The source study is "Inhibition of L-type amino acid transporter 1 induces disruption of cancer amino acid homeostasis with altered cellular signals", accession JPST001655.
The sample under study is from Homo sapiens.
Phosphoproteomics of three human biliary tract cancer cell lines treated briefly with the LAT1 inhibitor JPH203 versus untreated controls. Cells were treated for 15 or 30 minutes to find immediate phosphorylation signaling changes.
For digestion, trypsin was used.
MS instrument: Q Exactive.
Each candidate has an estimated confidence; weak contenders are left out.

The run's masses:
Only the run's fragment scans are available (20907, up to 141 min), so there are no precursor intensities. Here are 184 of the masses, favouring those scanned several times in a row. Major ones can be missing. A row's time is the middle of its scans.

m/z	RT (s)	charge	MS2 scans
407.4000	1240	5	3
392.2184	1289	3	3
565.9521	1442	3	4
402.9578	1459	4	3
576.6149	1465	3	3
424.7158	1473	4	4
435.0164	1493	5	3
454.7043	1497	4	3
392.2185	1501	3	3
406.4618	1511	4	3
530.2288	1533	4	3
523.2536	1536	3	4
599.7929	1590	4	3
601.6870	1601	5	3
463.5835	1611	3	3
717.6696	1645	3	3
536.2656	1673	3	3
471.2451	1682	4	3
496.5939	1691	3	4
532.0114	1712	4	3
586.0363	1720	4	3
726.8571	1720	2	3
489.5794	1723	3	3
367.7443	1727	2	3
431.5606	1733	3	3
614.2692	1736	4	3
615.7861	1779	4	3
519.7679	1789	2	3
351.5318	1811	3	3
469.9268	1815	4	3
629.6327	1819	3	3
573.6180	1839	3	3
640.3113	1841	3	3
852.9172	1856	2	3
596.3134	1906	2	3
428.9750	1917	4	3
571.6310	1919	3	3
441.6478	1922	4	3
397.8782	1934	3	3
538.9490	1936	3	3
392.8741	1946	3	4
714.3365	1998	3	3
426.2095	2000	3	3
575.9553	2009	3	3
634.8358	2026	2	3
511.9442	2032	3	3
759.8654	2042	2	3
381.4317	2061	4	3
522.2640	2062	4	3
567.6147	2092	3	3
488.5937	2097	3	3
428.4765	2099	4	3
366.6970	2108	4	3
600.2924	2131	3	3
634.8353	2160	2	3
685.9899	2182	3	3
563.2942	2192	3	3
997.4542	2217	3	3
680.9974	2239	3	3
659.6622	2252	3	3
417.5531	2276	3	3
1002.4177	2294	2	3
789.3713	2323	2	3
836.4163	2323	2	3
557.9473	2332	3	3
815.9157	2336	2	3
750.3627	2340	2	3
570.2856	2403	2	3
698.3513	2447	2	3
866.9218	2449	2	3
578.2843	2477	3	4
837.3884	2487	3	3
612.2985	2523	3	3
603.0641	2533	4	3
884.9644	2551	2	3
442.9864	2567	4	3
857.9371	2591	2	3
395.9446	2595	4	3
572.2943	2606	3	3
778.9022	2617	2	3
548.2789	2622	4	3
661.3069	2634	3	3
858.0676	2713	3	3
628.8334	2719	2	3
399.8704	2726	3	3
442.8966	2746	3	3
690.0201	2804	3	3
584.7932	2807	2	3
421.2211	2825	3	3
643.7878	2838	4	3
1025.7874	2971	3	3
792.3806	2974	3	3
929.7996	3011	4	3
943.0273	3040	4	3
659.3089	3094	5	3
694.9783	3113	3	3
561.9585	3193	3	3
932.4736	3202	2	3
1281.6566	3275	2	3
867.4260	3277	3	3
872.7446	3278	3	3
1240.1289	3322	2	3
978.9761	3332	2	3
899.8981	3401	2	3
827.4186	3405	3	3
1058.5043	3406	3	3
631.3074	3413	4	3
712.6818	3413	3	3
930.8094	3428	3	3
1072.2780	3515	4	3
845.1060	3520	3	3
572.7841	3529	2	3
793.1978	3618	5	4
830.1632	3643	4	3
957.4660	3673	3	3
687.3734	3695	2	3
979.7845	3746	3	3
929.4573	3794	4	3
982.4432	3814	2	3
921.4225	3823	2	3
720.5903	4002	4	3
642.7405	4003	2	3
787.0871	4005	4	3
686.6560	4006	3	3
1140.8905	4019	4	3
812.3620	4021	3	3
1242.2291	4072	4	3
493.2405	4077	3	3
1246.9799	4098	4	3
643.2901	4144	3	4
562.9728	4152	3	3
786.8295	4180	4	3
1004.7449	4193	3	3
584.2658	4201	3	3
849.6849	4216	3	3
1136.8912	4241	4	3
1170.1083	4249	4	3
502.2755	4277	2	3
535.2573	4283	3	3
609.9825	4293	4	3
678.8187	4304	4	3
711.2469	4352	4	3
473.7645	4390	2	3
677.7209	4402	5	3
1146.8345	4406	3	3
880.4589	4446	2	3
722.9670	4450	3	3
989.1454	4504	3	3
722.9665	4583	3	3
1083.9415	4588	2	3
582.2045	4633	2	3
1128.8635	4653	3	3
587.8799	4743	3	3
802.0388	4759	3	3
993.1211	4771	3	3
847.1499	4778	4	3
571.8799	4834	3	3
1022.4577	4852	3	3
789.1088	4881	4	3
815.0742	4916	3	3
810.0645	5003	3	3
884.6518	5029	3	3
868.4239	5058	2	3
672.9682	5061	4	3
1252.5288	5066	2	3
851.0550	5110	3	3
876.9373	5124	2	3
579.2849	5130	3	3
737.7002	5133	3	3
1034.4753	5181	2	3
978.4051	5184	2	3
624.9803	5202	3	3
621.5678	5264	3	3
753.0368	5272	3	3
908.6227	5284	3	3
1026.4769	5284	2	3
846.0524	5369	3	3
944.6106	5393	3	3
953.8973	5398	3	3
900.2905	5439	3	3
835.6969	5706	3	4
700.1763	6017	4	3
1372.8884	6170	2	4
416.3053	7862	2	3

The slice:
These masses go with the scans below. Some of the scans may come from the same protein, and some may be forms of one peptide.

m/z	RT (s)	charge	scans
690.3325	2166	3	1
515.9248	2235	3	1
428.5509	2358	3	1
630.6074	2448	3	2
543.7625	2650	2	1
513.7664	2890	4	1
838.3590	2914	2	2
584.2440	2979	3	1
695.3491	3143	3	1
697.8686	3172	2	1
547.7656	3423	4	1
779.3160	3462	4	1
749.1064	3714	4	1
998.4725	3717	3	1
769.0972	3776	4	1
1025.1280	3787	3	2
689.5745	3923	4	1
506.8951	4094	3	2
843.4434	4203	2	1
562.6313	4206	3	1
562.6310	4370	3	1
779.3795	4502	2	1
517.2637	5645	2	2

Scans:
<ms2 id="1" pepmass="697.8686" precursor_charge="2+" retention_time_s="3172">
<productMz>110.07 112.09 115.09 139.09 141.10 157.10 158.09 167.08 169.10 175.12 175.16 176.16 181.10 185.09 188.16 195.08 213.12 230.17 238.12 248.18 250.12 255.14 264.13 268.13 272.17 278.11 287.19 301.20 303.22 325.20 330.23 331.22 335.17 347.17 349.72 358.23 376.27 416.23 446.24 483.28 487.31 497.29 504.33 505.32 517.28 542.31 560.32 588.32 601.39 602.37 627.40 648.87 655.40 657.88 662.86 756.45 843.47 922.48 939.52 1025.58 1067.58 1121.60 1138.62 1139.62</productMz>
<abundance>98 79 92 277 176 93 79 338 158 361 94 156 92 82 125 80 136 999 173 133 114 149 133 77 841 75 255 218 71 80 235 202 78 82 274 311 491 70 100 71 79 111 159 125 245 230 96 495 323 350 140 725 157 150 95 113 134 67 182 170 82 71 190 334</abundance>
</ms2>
Ion assignments: 175.12 is y1; 272.17 is y2; 287.19 is b1; 358.23 is b2; 542.31 is b4; 655.40 is b5; 756.45 is b6; 843.47 is b7; 158.09 is y1-NH3; 255.14 is y2-NH3; 939.52 is y9-H3PO4; 1025.58 is b9-H3PO4; 330.23 is a2; 627.40 is a5; 648.87 is precursor-H3PO4^2; 112.09 is immonium R-NH3; 230.17 is intact tag
Putative peptide: (+229.16)-GAPSITSVT(+79.97)PR (98%)

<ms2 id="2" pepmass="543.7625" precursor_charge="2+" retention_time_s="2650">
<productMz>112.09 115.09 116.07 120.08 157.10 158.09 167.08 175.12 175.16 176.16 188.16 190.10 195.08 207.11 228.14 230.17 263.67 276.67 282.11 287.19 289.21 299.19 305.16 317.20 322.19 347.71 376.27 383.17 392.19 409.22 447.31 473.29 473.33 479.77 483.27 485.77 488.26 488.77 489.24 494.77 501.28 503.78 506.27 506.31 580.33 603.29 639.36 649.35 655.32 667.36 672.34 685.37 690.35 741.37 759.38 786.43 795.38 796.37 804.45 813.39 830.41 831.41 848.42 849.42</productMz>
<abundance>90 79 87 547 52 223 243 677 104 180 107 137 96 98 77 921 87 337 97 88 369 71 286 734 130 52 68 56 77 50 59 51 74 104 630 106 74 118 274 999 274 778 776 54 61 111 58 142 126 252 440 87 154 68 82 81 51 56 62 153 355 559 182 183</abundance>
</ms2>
Ion assignments: 175.12 is y1; 322.19 is y2; 409.22 is y3; 506.27 is y4; 317.20 is b1; 158.09 is y1-NH3; 305.16 is y2-NH3; 392.19 is y3-NH3; 488.26 is y4-H2O; 489.24 is y4-NH3; 672.34 is y6-H3PO4; 483.27 is b3-H3PO4; 580.33 is b4-H3PO4; 667.36 is b5-H3PO4; 289.21 is a1; 494.77 is precursor-H3PO4^2; 112.09 is immonium R-NH3; 120.08 is immonium F; 230.17 is intact tag
Putative peptide: (+229.16)-SPS(+79.97)PSFR (95%)

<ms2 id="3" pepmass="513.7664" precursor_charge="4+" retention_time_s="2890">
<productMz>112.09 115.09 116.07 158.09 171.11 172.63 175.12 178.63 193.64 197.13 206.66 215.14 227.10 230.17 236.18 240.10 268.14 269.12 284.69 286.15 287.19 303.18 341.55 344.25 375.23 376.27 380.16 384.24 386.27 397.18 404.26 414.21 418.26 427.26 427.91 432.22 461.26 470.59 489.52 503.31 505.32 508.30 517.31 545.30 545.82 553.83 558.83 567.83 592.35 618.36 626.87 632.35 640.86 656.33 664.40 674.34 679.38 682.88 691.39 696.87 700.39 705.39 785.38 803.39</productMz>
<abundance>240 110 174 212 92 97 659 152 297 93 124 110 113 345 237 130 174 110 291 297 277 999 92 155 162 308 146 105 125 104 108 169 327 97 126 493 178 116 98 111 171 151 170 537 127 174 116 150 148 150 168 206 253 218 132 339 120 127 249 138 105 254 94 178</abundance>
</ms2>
Ion assignments: 175.12 is y1; 303.18 is y2; 432.22 is y3; 545.30 is y4; 674.34 is y5; 803.39 is y6; 386.27 is b1; 193.64 is b1^2; 158.09 is y1-NH3; 286.15 is y2-NH3; 414.21 is y3-H2O; 656.33 is y5-H2O; 785.38 is y6-H2O; 284.69 is b3-H3PO4^2; 640.86 is b9-H3PO4^2; 705.39 is b10-H3PO4^2; 112.09 is immonium R-NH3; 230.17 is intact tag
Putative peptide: (+229.16)-RLS(+79.97)QRPTTEELEQR (85%); alternatively (+229.16)-RLSQRPTT(+79.97)EELEQR (10%); alternatively (+229.16)-RLSQRPT(+79.97)TEELEQR (5%)
Positional isomers that this scan does not fully resolve.

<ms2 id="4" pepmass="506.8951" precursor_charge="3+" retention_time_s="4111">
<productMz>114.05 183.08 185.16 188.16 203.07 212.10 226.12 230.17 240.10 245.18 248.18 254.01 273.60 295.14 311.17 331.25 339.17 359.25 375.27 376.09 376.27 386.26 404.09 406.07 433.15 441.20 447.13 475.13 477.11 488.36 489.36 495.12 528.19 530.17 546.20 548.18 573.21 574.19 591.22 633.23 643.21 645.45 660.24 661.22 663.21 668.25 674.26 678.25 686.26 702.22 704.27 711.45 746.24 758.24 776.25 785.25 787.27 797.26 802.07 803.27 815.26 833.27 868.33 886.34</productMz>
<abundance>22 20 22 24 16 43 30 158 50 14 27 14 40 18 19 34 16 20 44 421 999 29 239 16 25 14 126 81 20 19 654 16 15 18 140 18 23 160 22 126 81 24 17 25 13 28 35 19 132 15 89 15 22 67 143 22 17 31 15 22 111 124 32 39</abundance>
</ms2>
Ion assignments: no assignments
Putative peptide: unidentified

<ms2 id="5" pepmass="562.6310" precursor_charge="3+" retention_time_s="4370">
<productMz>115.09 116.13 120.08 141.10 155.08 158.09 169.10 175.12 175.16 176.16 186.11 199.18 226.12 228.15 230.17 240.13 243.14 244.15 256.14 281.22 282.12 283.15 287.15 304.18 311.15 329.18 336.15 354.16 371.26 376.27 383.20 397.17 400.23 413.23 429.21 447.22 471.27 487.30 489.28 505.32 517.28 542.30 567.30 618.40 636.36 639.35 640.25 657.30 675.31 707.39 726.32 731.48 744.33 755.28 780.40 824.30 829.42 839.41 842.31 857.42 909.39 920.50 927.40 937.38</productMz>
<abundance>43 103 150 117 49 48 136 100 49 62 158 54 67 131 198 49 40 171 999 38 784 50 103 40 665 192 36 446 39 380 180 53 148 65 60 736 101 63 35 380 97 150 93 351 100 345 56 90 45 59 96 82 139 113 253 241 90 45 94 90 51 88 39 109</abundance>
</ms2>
Ion assignments: 376.27 is y1; 505.32 is y2; 618.40 is y3; 731.48 is y4; 397.17 is b1; 640.25 is b3; 755.28 is b4; 842.31 is b5; 487.30 is y2-H2O; 636.36 is y9-H2O^2; 413.23 is b2-H3PO4; 657.30 is b4-H3PO4; 744.33 is b5-H3PO4; 824.30 is b5-H2O; 857.42 is b6-H3PO4; 937.38 is b6-H2O; 230.17 is intact tag
Putative peptide: (+229.16)-S(+79.97)NEDSLILEK(+229.16) (99%)

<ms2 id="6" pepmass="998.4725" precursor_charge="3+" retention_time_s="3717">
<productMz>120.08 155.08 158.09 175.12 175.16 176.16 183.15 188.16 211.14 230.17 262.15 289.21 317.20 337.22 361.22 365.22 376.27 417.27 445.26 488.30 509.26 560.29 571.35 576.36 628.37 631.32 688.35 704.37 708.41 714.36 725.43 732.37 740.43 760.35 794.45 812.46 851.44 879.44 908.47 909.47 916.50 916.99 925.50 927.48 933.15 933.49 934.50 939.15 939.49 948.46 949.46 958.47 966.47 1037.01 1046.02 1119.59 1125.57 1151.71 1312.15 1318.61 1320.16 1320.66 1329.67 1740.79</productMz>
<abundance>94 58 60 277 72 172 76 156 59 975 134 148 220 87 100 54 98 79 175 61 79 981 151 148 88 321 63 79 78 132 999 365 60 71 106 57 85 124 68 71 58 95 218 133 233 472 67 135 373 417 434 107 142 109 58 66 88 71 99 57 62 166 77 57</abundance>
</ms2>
Ion assignments: 175.12 is y1; 262.15 is y2; 361.22 is y3; 571.35 is y5; 628.37 is y6; 725.43 is y7; 317.20 is b1; 445.26 is b2; 560.29 is b3; 631.32 is b4; 732.37 is b5; 879.44 is b6; 158.09 is y1-NH3; 708.41 is y7-NH3; 794.45 is y8-H3PO4; 1151.71 is y9-H3PO4; 576.36 is y9-H3PO4^2; 740.43 is y12-H3PO4^2; 925.50 is y16-H3PO4^2; 714.36 is b5-H2O; 948.46 is b7-H3PO4; 1318.61 is b11-H3PO4; 289.21 is a1; 417.27 is a2; 704.37 is a5; 851.44 is a6; 155.08 is int PG; 183.15 is int PI-CO; 211.14 is int PI; 365.22 is int PGPI; 120.08 is immonium F; 230.17 is intact tag; 949.46 is b7-H3PO4+i
Putative peptide: (+229.16)-SQDATFS(+79.97)PGSEQAEK(+229.16)S(+79.97)PGPIVSR (85%); alternatively (+229.16)-SQDATFSPGS(+79.97)EQAEK(+229.16)S(+79.97)PGPIVSR (15%)
Positional isomers that this scan does not fully resolve.

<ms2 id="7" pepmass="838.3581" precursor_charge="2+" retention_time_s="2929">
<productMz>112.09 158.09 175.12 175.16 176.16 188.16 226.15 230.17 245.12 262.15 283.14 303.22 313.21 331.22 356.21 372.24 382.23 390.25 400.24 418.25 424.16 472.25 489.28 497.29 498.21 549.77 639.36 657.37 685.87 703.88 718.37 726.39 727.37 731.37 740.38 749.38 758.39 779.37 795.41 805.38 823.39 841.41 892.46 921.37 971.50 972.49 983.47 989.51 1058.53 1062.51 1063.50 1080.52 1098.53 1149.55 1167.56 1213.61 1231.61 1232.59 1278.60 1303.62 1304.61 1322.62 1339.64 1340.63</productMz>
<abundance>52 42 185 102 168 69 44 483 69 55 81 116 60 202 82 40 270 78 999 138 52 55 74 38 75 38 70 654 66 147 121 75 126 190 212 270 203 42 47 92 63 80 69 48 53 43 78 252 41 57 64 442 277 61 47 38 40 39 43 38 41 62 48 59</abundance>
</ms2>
Ion assignments: 175.12 is y1; 262.15 is y2; 489.28 is y4; 657.37 is y6; 331.22 is b1; 498.21 is b2; 158.09 is y1-NH3; 245.12 is y2-NH3; 472.25 is y4-NH3; 639.36 is y6-H2O; 726.39 is y7-H3PO4; 983.47 is y9-H3PO4; 1080.52 is y10-H3PO4; 400.24 is b2-H3PO4; 497.29 is b3-H3PO4; 921.37 is b6-H3PO4; 303.22 is a1; 283.14 is int PAN; 112.09 is immonium R-NH3; 230.17 is intact tag
Putative peptide: (+229.16)-TS(+79.97)PPC(+57.02)S(+79.97)PANLSR (95%)

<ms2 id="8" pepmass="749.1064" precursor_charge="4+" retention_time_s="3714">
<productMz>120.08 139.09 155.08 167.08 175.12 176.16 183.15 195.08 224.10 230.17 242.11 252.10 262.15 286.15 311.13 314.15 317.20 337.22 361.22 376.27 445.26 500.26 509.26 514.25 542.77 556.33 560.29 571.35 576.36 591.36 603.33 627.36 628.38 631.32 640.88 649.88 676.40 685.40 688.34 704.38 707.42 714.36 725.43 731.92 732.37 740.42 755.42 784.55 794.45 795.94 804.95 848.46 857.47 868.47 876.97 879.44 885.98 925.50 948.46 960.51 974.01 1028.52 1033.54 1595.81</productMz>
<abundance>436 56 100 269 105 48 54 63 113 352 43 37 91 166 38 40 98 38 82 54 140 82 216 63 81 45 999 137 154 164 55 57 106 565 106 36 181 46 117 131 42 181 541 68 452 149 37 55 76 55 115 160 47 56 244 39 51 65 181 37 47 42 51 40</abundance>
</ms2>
Same neutral mass as scan 6, in a different charge state and at about the same time. The peaks in common include that scan's b5, b6, y1, y2, y3, y5, y6 and y7.
Ion assignments: 175.12 is y1; 262.15 is y2; 361.22 is y3; 571.35 is y5; 628.38 is y6; 725.43 is y7; 317.20 is b1; 445.26 is b2; 560.29 is b3; 631.32 is b4; 732.37 is b5; 879.44 is b6; 707.42 is y7-H2O; 794.45 is y8-H3PO4; 576.36 is y9-H3PO4^2; 640.88 is y10-H3PO4^2; 676.40 is y11-H3PO4^2; 740.42 is y12-H3PO4^2; 804.95 is y13-H3PO4^2; 848.46 is y14-H3PO4^2; 876.97 is y15-H3PO4^2; 925.50 is y16-H3PO4^2; 714.36 is b5-H2O; 948.46 is b7-H3PO4; 603.33 is a4; 704.38 is a5; 155.08 is int PG; 224.10 is int PGS-H2O; 242.11 is int PGS; 120.08 is immonium F; 230.17 is intact tag
Putative peptide: (+229.16)-SQDATFS(+79.97)PGSEQAEK(+229.16)S(+79.97)PGPIVSR (99%)

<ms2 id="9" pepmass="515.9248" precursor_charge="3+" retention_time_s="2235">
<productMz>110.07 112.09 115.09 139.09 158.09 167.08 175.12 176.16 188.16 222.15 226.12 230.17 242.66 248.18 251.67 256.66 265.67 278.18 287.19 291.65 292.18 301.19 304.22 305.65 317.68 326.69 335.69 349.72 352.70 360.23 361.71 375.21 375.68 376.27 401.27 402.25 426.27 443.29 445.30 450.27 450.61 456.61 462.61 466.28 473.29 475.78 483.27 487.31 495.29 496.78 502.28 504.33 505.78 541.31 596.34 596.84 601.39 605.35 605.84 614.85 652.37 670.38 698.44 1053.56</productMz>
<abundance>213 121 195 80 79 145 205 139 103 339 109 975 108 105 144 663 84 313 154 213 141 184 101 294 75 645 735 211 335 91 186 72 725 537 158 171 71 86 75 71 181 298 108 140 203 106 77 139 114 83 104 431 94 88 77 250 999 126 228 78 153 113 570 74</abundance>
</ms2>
Ion assignments: 376.27 is y1; 504.33 is y2; 601.39 is y3; 301.19 is y3^2; 698.44 is y4; 349.72 is y4^2; 287.19 is b1; 443.29 is b2; 222.15 is b2^2; 305.65 is b3^2; 487.31 is y2-NH3; 426.27 is b2-NH3; 256.66 is b3-H3PO4^2; 292.18 is b4-H3PO4^2; 375.68 is b5-H3PO4^2; 483.27 is precursor-H3PO4^3; 112.09 is immonium R-NH3; 230.17 is intact tag
Putative peptide: (+229.16)-GRS(+79.97)AS(+79.97)PPQK(+229.16) (99%)

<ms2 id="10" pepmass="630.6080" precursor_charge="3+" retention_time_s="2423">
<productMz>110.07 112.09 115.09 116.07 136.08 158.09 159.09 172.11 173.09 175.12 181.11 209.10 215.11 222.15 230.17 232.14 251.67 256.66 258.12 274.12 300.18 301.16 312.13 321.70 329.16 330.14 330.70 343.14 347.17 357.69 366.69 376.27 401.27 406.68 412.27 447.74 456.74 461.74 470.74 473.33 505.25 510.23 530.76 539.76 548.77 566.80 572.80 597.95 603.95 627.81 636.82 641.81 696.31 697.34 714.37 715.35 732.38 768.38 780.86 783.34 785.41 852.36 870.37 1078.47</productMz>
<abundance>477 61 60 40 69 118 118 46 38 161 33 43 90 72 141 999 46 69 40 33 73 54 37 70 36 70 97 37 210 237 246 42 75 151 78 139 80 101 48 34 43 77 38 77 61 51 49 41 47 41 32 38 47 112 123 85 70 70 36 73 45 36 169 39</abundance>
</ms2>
Ion assignments: 175.12 is y1; 232.14 is y2; 222.15 is b2^2; 406.68 is b5^2; 158.09 is y1-NH3; 215.11 is y2-NH3; 329.16 is y3-NH3; 852.36 is y7-NH3; 256.66 is b3-H3PO4^2; 300.18 is b4-H3PO4^2; 714.37 is b5-H3PO4; 357.69 is b5-H3PO4^2; 785.41 is b6-H3PO4; 461.74 is b7-H3PO4^2; 505.25 is b8-H3PO4^2; 548.77 is b9-H3PO4^2; 641.81 is b10-H3PO4^2; 181.11 is int AH-CO; 209.10 is int AH; 274.12 is int SW; 312.13 is int HSS; 110.07 is immonium H; 112.09 is immonium R-NH3; 136.08 is immonium Y; 159.09 is immonium W; 230.17 is intact tag
Putative peptide: (+229.16)-GRS(+79.97)SDAHSSWYNGR as its M+1 isotope (35%); alternatively (+229.16)-GRSS(+79.97)DAHSSWYNGR as its M+1 isotope (5%); alternatively something else (60%)
Positional isomers that this scan does not fully resolve.

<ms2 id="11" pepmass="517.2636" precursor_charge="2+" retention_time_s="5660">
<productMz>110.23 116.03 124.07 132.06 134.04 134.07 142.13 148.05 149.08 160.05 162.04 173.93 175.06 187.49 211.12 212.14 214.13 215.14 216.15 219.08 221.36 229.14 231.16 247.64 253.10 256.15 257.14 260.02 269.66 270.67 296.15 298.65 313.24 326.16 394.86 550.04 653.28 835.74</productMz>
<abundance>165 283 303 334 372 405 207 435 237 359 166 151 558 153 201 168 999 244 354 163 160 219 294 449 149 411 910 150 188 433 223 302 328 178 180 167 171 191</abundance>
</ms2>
Ion assignments: no assignments
Putative peptide: not identified

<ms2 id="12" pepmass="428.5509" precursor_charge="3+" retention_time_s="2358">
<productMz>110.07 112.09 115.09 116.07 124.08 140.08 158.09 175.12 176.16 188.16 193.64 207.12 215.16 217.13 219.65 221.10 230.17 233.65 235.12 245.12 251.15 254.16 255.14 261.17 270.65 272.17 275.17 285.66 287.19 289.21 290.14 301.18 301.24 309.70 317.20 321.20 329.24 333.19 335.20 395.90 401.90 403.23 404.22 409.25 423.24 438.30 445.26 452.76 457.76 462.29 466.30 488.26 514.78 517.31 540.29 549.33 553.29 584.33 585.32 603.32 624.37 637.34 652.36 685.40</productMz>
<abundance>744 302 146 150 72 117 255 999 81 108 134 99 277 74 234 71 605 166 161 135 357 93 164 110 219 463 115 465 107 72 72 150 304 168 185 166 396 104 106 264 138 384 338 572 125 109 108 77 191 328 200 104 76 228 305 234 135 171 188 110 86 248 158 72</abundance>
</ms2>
Ion assignments: 175.12 is y1; 290.14 is y2; 403.23 is y3; 540.29 is y4; 270.65 is y4^2; 637.34 is y5; 329.24 is b1; 466.30 is b2; 233.65 is b2^2; 158.09 is y1-NH3; 549.33 is b3-H3PO4; 275.17 is b3-H3PO4^2; 301.24 is a1; 438.30 is a2; 395.90 is precursor-H3PO4^3; 110.07 is immonium H; 112.09 is immonium R-NH3; 230.17 is intact tag
Putative peptide: (+229.16)-VHT(+79.97)PHLDR (90%); alternatively (+229.16)-SQRPFS(+79.97)PR (5%)
The fragments do not clearly separate these candidates.

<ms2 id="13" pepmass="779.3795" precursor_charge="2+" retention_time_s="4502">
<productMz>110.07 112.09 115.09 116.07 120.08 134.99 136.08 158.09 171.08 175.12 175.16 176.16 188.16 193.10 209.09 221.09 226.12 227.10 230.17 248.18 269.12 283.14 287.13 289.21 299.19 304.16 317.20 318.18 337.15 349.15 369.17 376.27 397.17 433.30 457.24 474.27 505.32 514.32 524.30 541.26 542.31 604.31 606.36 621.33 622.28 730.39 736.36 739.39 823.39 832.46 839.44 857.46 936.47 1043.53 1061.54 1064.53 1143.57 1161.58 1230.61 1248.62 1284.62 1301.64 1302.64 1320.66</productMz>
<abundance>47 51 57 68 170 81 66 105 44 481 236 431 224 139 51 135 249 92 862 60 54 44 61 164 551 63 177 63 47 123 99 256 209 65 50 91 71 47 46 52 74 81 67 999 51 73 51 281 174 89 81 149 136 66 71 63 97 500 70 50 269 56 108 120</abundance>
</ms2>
Ion assignments: 175.12 is y1; 304.16 is y2; 474.27 is y4; 621.33 is y5; 736.36 is y6; 823.39 is y7; 936.47 is y8; 1064.53 is y9; 1161.58 is y10; 397.17 is b1; 622.28 is b3; 158.09 is y1-NH3; 287.13 is y2-NH3; 457.24 is y4-NH3; 604.31 is y5-NH3; 1143.57 is y10-H2O; 524.30 is b3-H3PO4; 839.44 is b6-H3PO4; 1043.53 is b8-H3PO4; 369.17 is a1; 730.39 is precursor-H3PO4^2; 318.18 is int FGL; 541.26 is int PQLSD; 112.09 is immonium R-NH3; 120.08 is immonium F; 230.17 is intact tag
Putative peptide: (+229.16)-S(+79.97)PQLSDFGLER (99%)

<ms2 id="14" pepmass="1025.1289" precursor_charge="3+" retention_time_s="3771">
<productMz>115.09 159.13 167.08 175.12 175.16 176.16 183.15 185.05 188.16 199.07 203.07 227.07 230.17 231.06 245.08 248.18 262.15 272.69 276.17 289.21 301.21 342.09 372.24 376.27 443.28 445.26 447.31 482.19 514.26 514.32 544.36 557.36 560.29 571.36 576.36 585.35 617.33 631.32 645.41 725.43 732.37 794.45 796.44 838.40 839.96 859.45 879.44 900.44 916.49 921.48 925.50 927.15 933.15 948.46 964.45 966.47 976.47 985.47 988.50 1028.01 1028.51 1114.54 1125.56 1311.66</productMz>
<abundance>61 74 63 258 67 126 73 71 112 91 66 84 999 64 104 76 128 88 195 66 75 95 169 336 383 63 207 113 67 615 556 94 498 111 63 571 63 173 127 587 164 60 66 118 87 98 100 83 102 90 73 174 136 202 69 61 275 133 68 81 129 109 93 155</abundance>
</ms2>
Relative to scan 8, this peptide measures about 79.97 Da heavier. Shared peaks include scan 8's b3, b4, b5, b6, y1, y2, y5 and y7.
Ion assignments: 175.12 is y1; 262.15 is y2; 571.36 is y5; 725.43 is y7; 445.26 is b2; 560.29 is b3; 631.32 is b4; 732.37 is b5; 879.44 is b6; 794.45 is y8-H3PO4; 576.36 is y9-H3PO4^2; 948.46 is b7-H3PO4; 289.21 is a1; 230.17 is intact tag
Putative peptide: (+229.16)-SQDATFS(+79.97)PGS(+79.97)EQAEK(+229.16)S(+79.97)PGPIVSR (65%); alternatively something else (35%)

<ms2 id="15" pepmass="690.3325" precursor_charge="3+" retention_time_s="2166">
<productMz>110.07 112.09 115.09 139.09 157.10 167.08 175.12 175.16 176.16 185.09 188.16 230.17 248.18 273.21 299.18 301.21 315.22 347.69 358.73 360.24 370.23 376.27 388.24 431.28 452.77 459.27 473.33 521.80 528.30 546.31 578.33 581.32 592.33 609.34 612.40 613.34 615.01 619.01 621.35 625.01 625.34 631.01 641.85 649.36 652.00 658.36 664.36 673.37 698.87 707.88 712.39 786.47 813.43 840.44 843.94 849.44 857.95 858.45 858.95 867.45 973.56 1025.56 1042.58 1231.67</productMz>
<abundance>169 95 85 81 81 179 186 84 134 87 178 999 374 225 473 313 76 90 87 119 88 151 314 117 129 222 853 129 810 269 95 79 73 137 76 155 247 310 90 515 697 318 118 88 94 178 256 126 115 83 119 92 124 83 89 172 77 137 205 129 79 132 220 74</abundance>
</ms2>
Ion assignments: 376.27 is y1; 473.33 is y2; 315.22 is y3^2; 358.73 is y4^2; 452.77 is y6^2; 301.21 is b1; 388.24 is b2; 459.27 is b3; 612.40 is y3-NH3; 786.47 is y5-NH3; 973.56 is y7-H3PO4; 581.32 is y9-H3PO4^2; 673.37 is y11-H3PO4^2; 370.23 is b2-H2O; 528.30 is b4-H3PO4; 625.34 is b5-H3PO4; 712.39 is b6-H3PO4; 813.43 is b7-H3PO4; 273.21 is a1; 360.24 is a2; 431.28 is a3; 112.09 is immonium R-NH3; 230.17 is intact tag
Putative peptide: (+229.16)-ASAS(+79.97)PSTSS(+79.97)TSSRPK(+229.16) (35%); alternatively (+229.16)-ASAS(+79.97)PSTS(+79.97)STSSRPK(+229.16) (20%); alternatively (+229.16)-ASASPS(+79.97)TSS(+79.97)TSSRPK(+229.16) (10%); alternatively (+229.16)-ASASPS(+79.97)TS(+79.97)STSSRPK(+229.16) (5%); alternatively something else (30%)
Positional isomers that this scan does not fully resolve.

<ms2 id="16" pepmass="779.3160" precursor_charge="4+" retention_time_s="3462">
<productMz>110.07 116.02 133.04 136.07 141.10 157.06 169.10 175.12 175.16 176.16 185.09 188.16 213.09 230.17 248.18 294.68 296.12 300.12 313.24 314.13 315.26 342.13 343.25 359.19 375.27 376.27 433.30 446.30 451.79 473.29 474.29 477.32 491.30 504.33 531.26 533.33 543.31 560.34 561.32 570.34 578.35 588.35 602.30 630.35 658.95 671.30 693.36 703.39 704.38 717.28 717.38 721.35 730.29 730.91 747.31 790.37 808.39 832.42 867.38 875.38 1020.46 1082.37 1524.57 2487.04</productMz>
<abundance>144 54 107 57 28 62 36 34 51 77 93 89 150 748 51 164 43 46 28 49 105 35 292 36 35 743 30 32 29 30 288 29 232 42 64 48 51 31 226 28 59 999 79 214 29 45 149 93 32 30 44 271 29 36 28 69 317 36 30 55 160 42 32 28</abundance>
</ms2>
Ion assignments: 376.27 is y1; 491.30 is y2; 588.35 is y3; 294.68 is y3^2; 832.42 is y5; 343.25 is b1; 474.29 is b2; 561.32 is b3; 721.35 is b4; 808.39 is b5; 1020.46 is b7; 473.29 is y2-H2O; 570.34 is y3-H2O; 543.31 is b3-H2O; 790.37 is b5-H2O; 875.38 is b13-H3PO4^2; 315.26 is a1; 446.30 is a2; 533.33 is a3; 693.36 is a4; 185.09 is int SP; 213.09 is int PD; 296.12 is int PDT-H2O; 300.12 is int SPD; 314.13 is int PDT; 342.13 is int EDP; 110.07 is immonium H; 133.04 is immonium C(cam); 230.17 is intact tag
Putative peptide: (+229.16)-IMSC(+57.02)SPDTQC(+57.02)S(+79.97)RDHS(+79.97)MEDPDK(+229.16) (70%); alternatively (+229.16)-IMSC(+57.02)SPDT(+79.97)QC(+57.02)SRDHS(+79.97)MEDPDK(+229.16) (25%)
Positional isomers that this scan does not fully resolve.

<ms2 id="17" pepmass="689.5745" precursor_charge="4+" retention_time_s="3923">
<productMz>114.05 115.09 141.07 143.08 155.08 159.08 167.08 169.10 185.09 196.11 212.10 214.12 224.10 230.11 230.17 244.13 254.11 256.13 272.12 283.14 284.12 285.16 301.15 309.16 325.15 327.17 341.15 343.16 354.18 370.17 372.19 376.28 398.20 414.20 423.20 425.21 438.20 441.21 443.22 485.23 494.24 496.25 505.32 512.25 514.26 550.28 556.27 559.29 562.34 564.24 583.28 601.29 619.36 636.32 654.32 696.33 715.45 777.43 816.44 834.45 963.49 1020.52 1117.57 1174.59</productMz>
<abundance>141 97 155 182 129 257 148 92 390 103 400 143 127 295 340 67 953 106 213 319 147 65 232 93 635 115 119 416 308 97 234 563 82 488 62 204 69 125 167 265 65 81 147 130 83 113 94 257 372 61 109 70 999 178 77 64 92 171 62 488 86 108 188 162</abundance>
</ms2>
Ion assignments: 376.28 is y1; 505.32 is y2; 562.34 is y3; 550.28 is y8^2; 230.17 is intact tag
Putative peptide: (+229.16)-DIEPGDEVTC(+57.02)FYGEGFFGEK(+229.16) as its M+1 isotope (60%); alternatively something else (40%)

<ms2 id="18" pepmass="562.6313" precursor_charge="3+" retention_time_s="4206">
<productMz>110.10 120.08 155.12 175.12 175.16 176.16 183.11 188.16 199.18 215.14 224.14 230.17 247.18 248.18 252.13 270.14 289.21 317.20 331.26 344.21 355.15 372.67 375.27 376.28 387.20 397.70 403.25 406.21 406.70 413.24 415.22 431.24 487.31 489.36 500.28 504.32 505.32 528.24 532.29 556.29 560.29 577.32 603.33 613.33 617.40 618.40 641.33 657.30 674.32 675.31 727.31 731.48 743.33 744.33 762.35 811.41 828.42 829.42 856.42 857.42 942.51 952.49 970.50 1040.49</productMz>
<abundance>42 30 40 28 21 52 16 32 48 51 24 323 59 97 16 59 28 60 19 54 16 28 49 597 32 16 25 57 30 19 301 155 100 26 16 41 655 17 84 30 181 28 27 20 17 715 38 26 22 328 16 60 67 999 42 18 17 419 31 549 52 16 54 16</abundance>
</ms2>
Same precursor as scan 5, but 3 min earlier. A modification may sit on another residue here, which would move the fragments between the two sites. Recurring here: scan 5's y1, y2, y3 and y4.
Ion assignments: 376.28 is y1; 505.32 is y2; 618.40 is y3; 731.48 is y4; 317.20 is b1; 431.24 is b2; 560.29 is b3; 675.31 is b4; 487.31 is y2-H2O; 413.24 is b2-H2O; 657.30 is b4-H2O; 744.33 is b5-H3PO4; 857.42 is b6-H3PO4; 970.50 is b7-H3PO4; 289.21 is a1; 403.25 is a2; 532.29 is a3; 230.17 is intact tag
Putative peptide: (+229.16)-SNEDS(+79.97)LILEK(+229.16) (99%)

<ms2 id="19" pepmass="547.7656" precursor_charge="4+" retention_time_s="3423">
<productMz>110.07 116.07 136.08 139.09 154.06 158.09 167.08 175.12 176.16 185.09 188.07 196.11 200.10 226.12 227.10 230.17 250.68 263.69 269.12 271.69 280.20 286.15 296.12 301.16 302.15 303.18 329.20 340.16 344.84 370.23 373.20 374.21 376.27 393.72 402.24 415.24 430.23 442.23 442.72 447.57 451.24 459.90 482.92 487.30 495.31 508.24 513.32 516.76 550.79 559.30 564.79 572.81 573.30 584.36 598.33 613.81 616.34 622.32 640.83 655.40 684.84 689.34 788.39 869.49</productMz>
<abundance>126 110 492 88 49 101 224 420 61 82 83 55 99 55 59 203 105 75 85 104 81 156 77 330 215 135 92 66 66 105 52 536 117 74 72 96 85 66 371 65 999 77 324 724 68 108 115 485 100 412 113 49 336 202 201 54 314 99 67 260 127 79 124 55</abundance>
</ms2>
Ion assignments: 175.12 is y1; 303.18 is y2; 374.21 is y3; 487.30 is y4; 616.34 is y5; 271.69 is b2^2; 329.20 is b3^2; 393.72 is b4^2; 451.24 is b5^2; 301.16 is b5^3; 516.76 is b6^2; 344.84 is b6^3; 573.30 is b7^2; 158.09 is y1-NH3; 286.15 is y2-NH3; 598.33 is y5-H2O; 442.23 is b5-H2O^2; 442.72 is b5-NH3^2; 508.24 is b6-NH3^2; 564.79 is b7-NH3^2; 689.34 is b9-H3PO4^2; 200.10 is int AQ; 227.10 is int PE; 136.08 is immonium Y; 230.17 is intact tag
Putative peptide: (+229.16)-RRDEDMLYS(+79.97)PELAQR (98%)

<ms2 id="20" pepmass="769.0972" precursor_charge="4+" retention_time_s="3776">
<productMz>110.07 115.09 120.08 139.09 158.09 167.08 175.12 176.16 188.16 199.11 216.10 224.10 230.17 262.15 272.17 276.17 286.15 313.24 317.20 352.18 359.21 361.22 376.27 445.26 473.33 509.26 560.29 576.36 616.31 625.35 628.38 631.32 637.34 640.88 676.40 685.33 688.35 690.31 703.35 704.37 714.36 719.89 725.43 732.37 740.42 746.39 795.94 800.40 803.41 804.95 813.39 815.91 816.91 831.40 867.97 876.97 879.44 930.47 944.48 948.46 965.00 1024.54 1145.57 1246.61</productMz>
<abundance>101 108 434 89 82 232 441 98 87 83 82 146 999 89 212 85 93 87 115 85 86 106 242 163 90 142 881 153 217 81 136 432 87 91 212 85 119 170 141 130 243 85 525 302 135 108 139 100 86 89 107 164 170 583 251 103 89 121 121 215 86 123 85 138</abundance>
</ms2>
Against scan 8, this peptide measures about 79.96 Da heavier. Shared peaks include that scan's b4, b5, b6, y1, y2, y3, y6 and y7.
Ion assignments: 175.12 is y1; 262.15 is y2; 361.22 is y3; 628.38 is y6; 725.43 is y7; 625.35 is y9^2; 317.20 is b1; 445.26 is b2; 560.29 is b3; 631.32 is b4; 732.37 is b5; 879.44 is b6; 158.09 is y1-NH3; 576.36 is y9-H3PO4^2; 640.88 is y10-H3PO4^2; 676.40 is y11-H3PO4^2; 740.42 is y12-H3PO4^2; 804.95 is y13-H3PO4^2; 714.36 is b5-H2O; 948.46 is b7-H3PO4; 704.37 is a5; 120.08 is immonium F; 230.17 is intact tag
Putative peptide: (+229.16)-SQDATFS(+79.97)PGS(+79.97)EQAEK(+229.16)S(+79.97)PGPIVSR (98%)

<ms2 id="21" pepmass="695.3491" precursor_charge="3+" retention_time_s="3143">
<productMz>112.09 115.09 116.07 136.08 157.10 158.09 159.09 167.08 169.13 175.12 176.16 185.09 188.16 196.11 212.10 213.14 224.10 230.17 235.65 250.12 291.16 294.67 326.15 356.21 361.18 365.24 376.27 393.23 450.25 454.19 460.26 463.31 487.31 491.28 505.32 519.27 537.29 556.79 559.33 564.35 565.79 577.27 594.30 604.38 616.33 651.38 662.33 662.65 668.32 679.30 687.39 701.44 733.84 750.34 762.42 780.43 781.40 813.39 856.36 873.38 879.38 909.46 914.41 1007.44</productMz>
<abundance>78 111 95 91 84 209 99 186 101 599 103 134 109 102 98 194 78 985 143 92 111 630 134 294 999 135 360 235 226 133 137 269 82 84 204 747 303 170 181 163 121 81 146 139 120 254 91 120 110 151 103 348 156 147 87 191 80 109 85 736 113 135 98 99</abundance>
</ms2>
Ion assignments: 376.27 is y1; 463.31 is y2; 564.35 is y3; 651.38 is y4; 780.43 is y5; 454.19 is b2; 679.30 is b4; 750.34 is b5; 879.38 is b6; 1007.44 is b7; 762.42 is y5-H2O; 356.21 is b2-H3PO4; 781.40 is b6-H3PO4; 909.46 is b7-H3PO4; 230.17 is intact tag
Putative peptide: (+229.16)-GS(+79.97)PQAEQPSLESTSK(+229.16) (99%)

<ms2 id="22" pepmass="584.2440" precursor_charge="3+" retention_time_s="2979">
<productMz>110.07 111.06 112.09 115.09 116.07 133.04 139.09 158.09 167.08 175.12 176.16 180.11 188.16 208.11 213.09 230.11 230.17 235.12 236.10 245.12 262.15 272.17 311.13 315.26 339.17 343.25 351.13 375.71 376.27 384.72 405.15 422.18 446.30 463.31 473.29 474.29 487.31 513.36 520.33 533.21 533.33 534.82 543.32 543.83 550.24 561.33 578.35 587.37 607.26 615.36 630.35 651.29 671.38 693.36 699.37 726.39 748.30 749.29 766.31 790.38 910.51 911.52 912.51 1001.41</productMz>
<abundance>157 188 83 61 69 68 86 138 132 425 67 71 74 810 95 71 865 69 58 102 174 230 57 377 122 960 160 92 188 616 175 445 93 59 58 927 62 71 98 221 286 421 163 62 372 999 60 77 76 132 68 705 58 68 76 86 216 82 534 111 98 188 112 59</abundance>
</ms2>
Ion assignments: 175.12 is y1; 262.15 is y2; 422.18 is y3; 550.24 is y4; 651.29 is y5; 766.31 is y6; 343.25 is b1; 474.29 is b2; 561.33 is b3; 158.09 is y1-NH3; 245.12 is y2-NH3; 405.15 is y3-NH3; 533.21 is y4-NH3; 748.30 is y6-H2O; 749.29 is y6-NH3; 543.32 is b3-H2O; 790.38 is b5-H3PO4; 315.26 is a1; 446.30 is a2; 533.33 is a3; 213.09 is int PD; 230.11 is int TQ; 112.09 is immonium R-NH3; 133.04 is immonium C(cam); 230.17 is intact tag
Putative peptide: (+229.16)-IMSC(+57.02)S(+79.97)PDTQC(+57.02)SR (98%)

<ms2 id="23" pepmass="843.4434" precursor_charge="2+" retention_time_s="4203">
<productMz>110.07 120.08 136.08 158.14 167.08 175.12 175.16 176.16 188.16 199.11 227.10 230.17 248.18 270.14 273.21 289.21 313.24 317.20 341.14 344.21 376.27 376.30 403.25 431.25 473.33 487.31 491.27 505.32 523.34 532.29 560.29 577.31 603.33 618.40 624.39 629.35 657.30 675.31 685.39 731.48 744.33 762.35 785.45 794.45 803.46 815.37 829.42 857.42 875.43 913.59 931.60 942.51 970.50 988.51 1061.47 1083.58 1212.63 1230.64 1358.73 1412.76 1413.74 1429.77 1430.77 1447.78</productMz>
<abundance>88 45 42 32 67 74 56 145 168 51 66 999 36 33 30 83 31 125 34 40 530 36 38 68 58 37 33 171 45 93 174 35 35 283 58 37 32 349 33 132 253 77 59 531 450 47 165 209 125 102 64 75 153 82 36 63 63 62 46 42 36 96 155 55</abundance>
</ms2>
The same neutral mass as scan 18, in a different charge state and at about the same time. Recurring here: scan 18's b1, b2, b3, b4, y1, y2, y3 and y4.
Ion assignments: 376.27 is y1; 505.32 is y2; 618.40 is y3; 731.48 is y4; 317.20 is b1; 431.25 is b2; 560.29 is b3; 675.31 is b4; 487.31 is y2-H2O; 913.59 is y6-H3PO4; 657.30 is b4-H2O; 744.33 is b5-H3PO4; 857.42 is b6-H3PO4; 970.50 is b7-H3PO4; 1083.58 is b8-H3PO4; 1212.63 is b9-H3PO4; 289.21 is a1; 403.25 is a2; 532.29 is a3; 794.45 is precursor-H3PO4^2; 230.17 is intact tag
Putative peptide: (+229.16)-SNEDS(+79.97)LILEK(+229.16) (99%)

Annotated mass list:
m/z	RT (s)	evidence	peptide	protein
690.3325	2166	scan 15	(+229.16)-ASAS(+79.97)PSTSS(+79.97)TSSRPK(+229.16) (only a guess)	PHACTR2, if the peptide is right
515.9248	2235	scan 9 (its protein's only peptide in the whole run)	(+229.16)-GRS(+79.97)AS(+79.97)PPQK(+229.16)	ELL (rests on one peptide)
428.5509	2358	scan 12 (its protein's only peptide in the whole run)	(+229.16)-VHT(+79.97)PHLDR	MET (rests on one peptide)
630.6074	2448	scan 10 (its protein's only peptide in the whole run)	(+229.16)-GRS(+79.97)SDAHSSWYNGR as its M+1 isotope (only a guess)	RBMX2, if the peptide is right (rests on one peptide)
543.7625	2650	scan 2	(+229.16)-SPS(+79.97)PSFR	PCYT1A
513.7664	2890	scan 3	(+229.16)-RLS(+79.97)QRPTTEELEQR (site uncertain)	PHACTR2
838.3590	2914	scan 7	(+229.16)-TS(+79.97)PPC(+57.02)S(+79.97)PANLSR	PCYT1A
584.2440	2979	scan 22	(+229.16)-IMSC(+57.02)S(+79.97)PDTQC(+57.02)SR	UBE2O
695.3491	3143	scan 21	(+229.16)-GS(+79.97)PQAEQPSLESTSK(+229.16)	ZC3HC1
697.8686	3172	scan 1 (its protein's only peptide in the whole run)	(+229.16)-GAPSITSVT(+79.97)PR	TANK (rests on one peptide)
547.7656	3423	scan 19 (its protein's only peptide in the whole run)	(+229.16)-RRDEDMLYS(+79.97)PELAQR	WBP11 (rests on one peptide)
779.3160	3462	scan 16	(+229.16)-IMSC(+57.02)SPDTQC(+57.02)S(+79.97)RDHS(+79.97)MEDPDK(+229.16) (site uncertain)	UBE2O
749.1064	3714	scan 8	(+229.16)-SQDATFS(+79.97)PGSEQAEK(+229.16)S(+79.97)PGPIVSR	ZC3HC1
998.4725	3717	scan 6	(+229.16)-SQDATFS(+79.97)PGSEQAEK(+229.16)S(+79.97)PGPIVSR (site uncertain)	ZC3HC1
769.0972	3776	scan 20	(+229.16)-SQDATFS(+79.97)PGS(+79.97)EQAEK(+229.16)S(+79.97)PGPIVSR	ZC3HC1
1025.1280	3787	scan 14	(+229.16)-SQDATFS(+79.97)PGS(+79.97)EQAEK(+229.16)S(+79.97)PGPIVSR (uncertain)	ZC3HC1, if the peptide is right
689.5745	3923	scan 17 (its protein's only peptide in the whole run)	(+229.16)-DIEPGDEVTC(+57.02)FYGEGFFGEK(+229.16) as its M+1 isotope (uncertain)	KMT5C, if the peptide is right (rests on one peptide)
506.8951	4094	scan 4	unknown	-
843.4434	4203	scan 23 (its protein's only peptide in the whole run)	(+229.16)-SNEDS(+79.97)LILEK(+229.16)	PHF14 (rests on one peptide)
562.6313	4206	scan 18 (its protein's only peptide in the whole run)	(+229.16)-SNEDS(+79.97)LILEK(+229.16)	PHF14 (rests on one peptide)
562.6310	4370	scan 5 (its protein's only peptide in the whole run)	(+229.16)-S(+79.97)NEDSLILEK(+229.16)	PHF14 (rests on one peptide)
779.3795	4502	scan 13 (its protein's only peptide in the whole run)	(+229.16)-S(+79.97)PQLSDFGLER	SKA3 (rests on one peptide)
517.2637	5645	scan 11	unknown	-

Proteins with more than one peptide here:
- Scans 2 and 7: 2 peptides of Choline-phosphate cytidylyltransferase A (PCYT1A, P49585). These scans cover residues 329-335 and 342-353 of its 367 residues.
- Scans 6, 8, 20 and 21: 2 peptides of Zinc finger C3HC-type protein 1 (ZC3HC1, Q86WB0). These scans cover residues 61-75 and 329-351 of its 502 residues. Scan 14 may belong here too.
- Scans 16 and 22: 2 peptides of (E3-independent) E2 ubiquitin-conjugating enzyme (UBE2O, Q9C0C9). These scans cover residues 397-417 of its 1292 residues.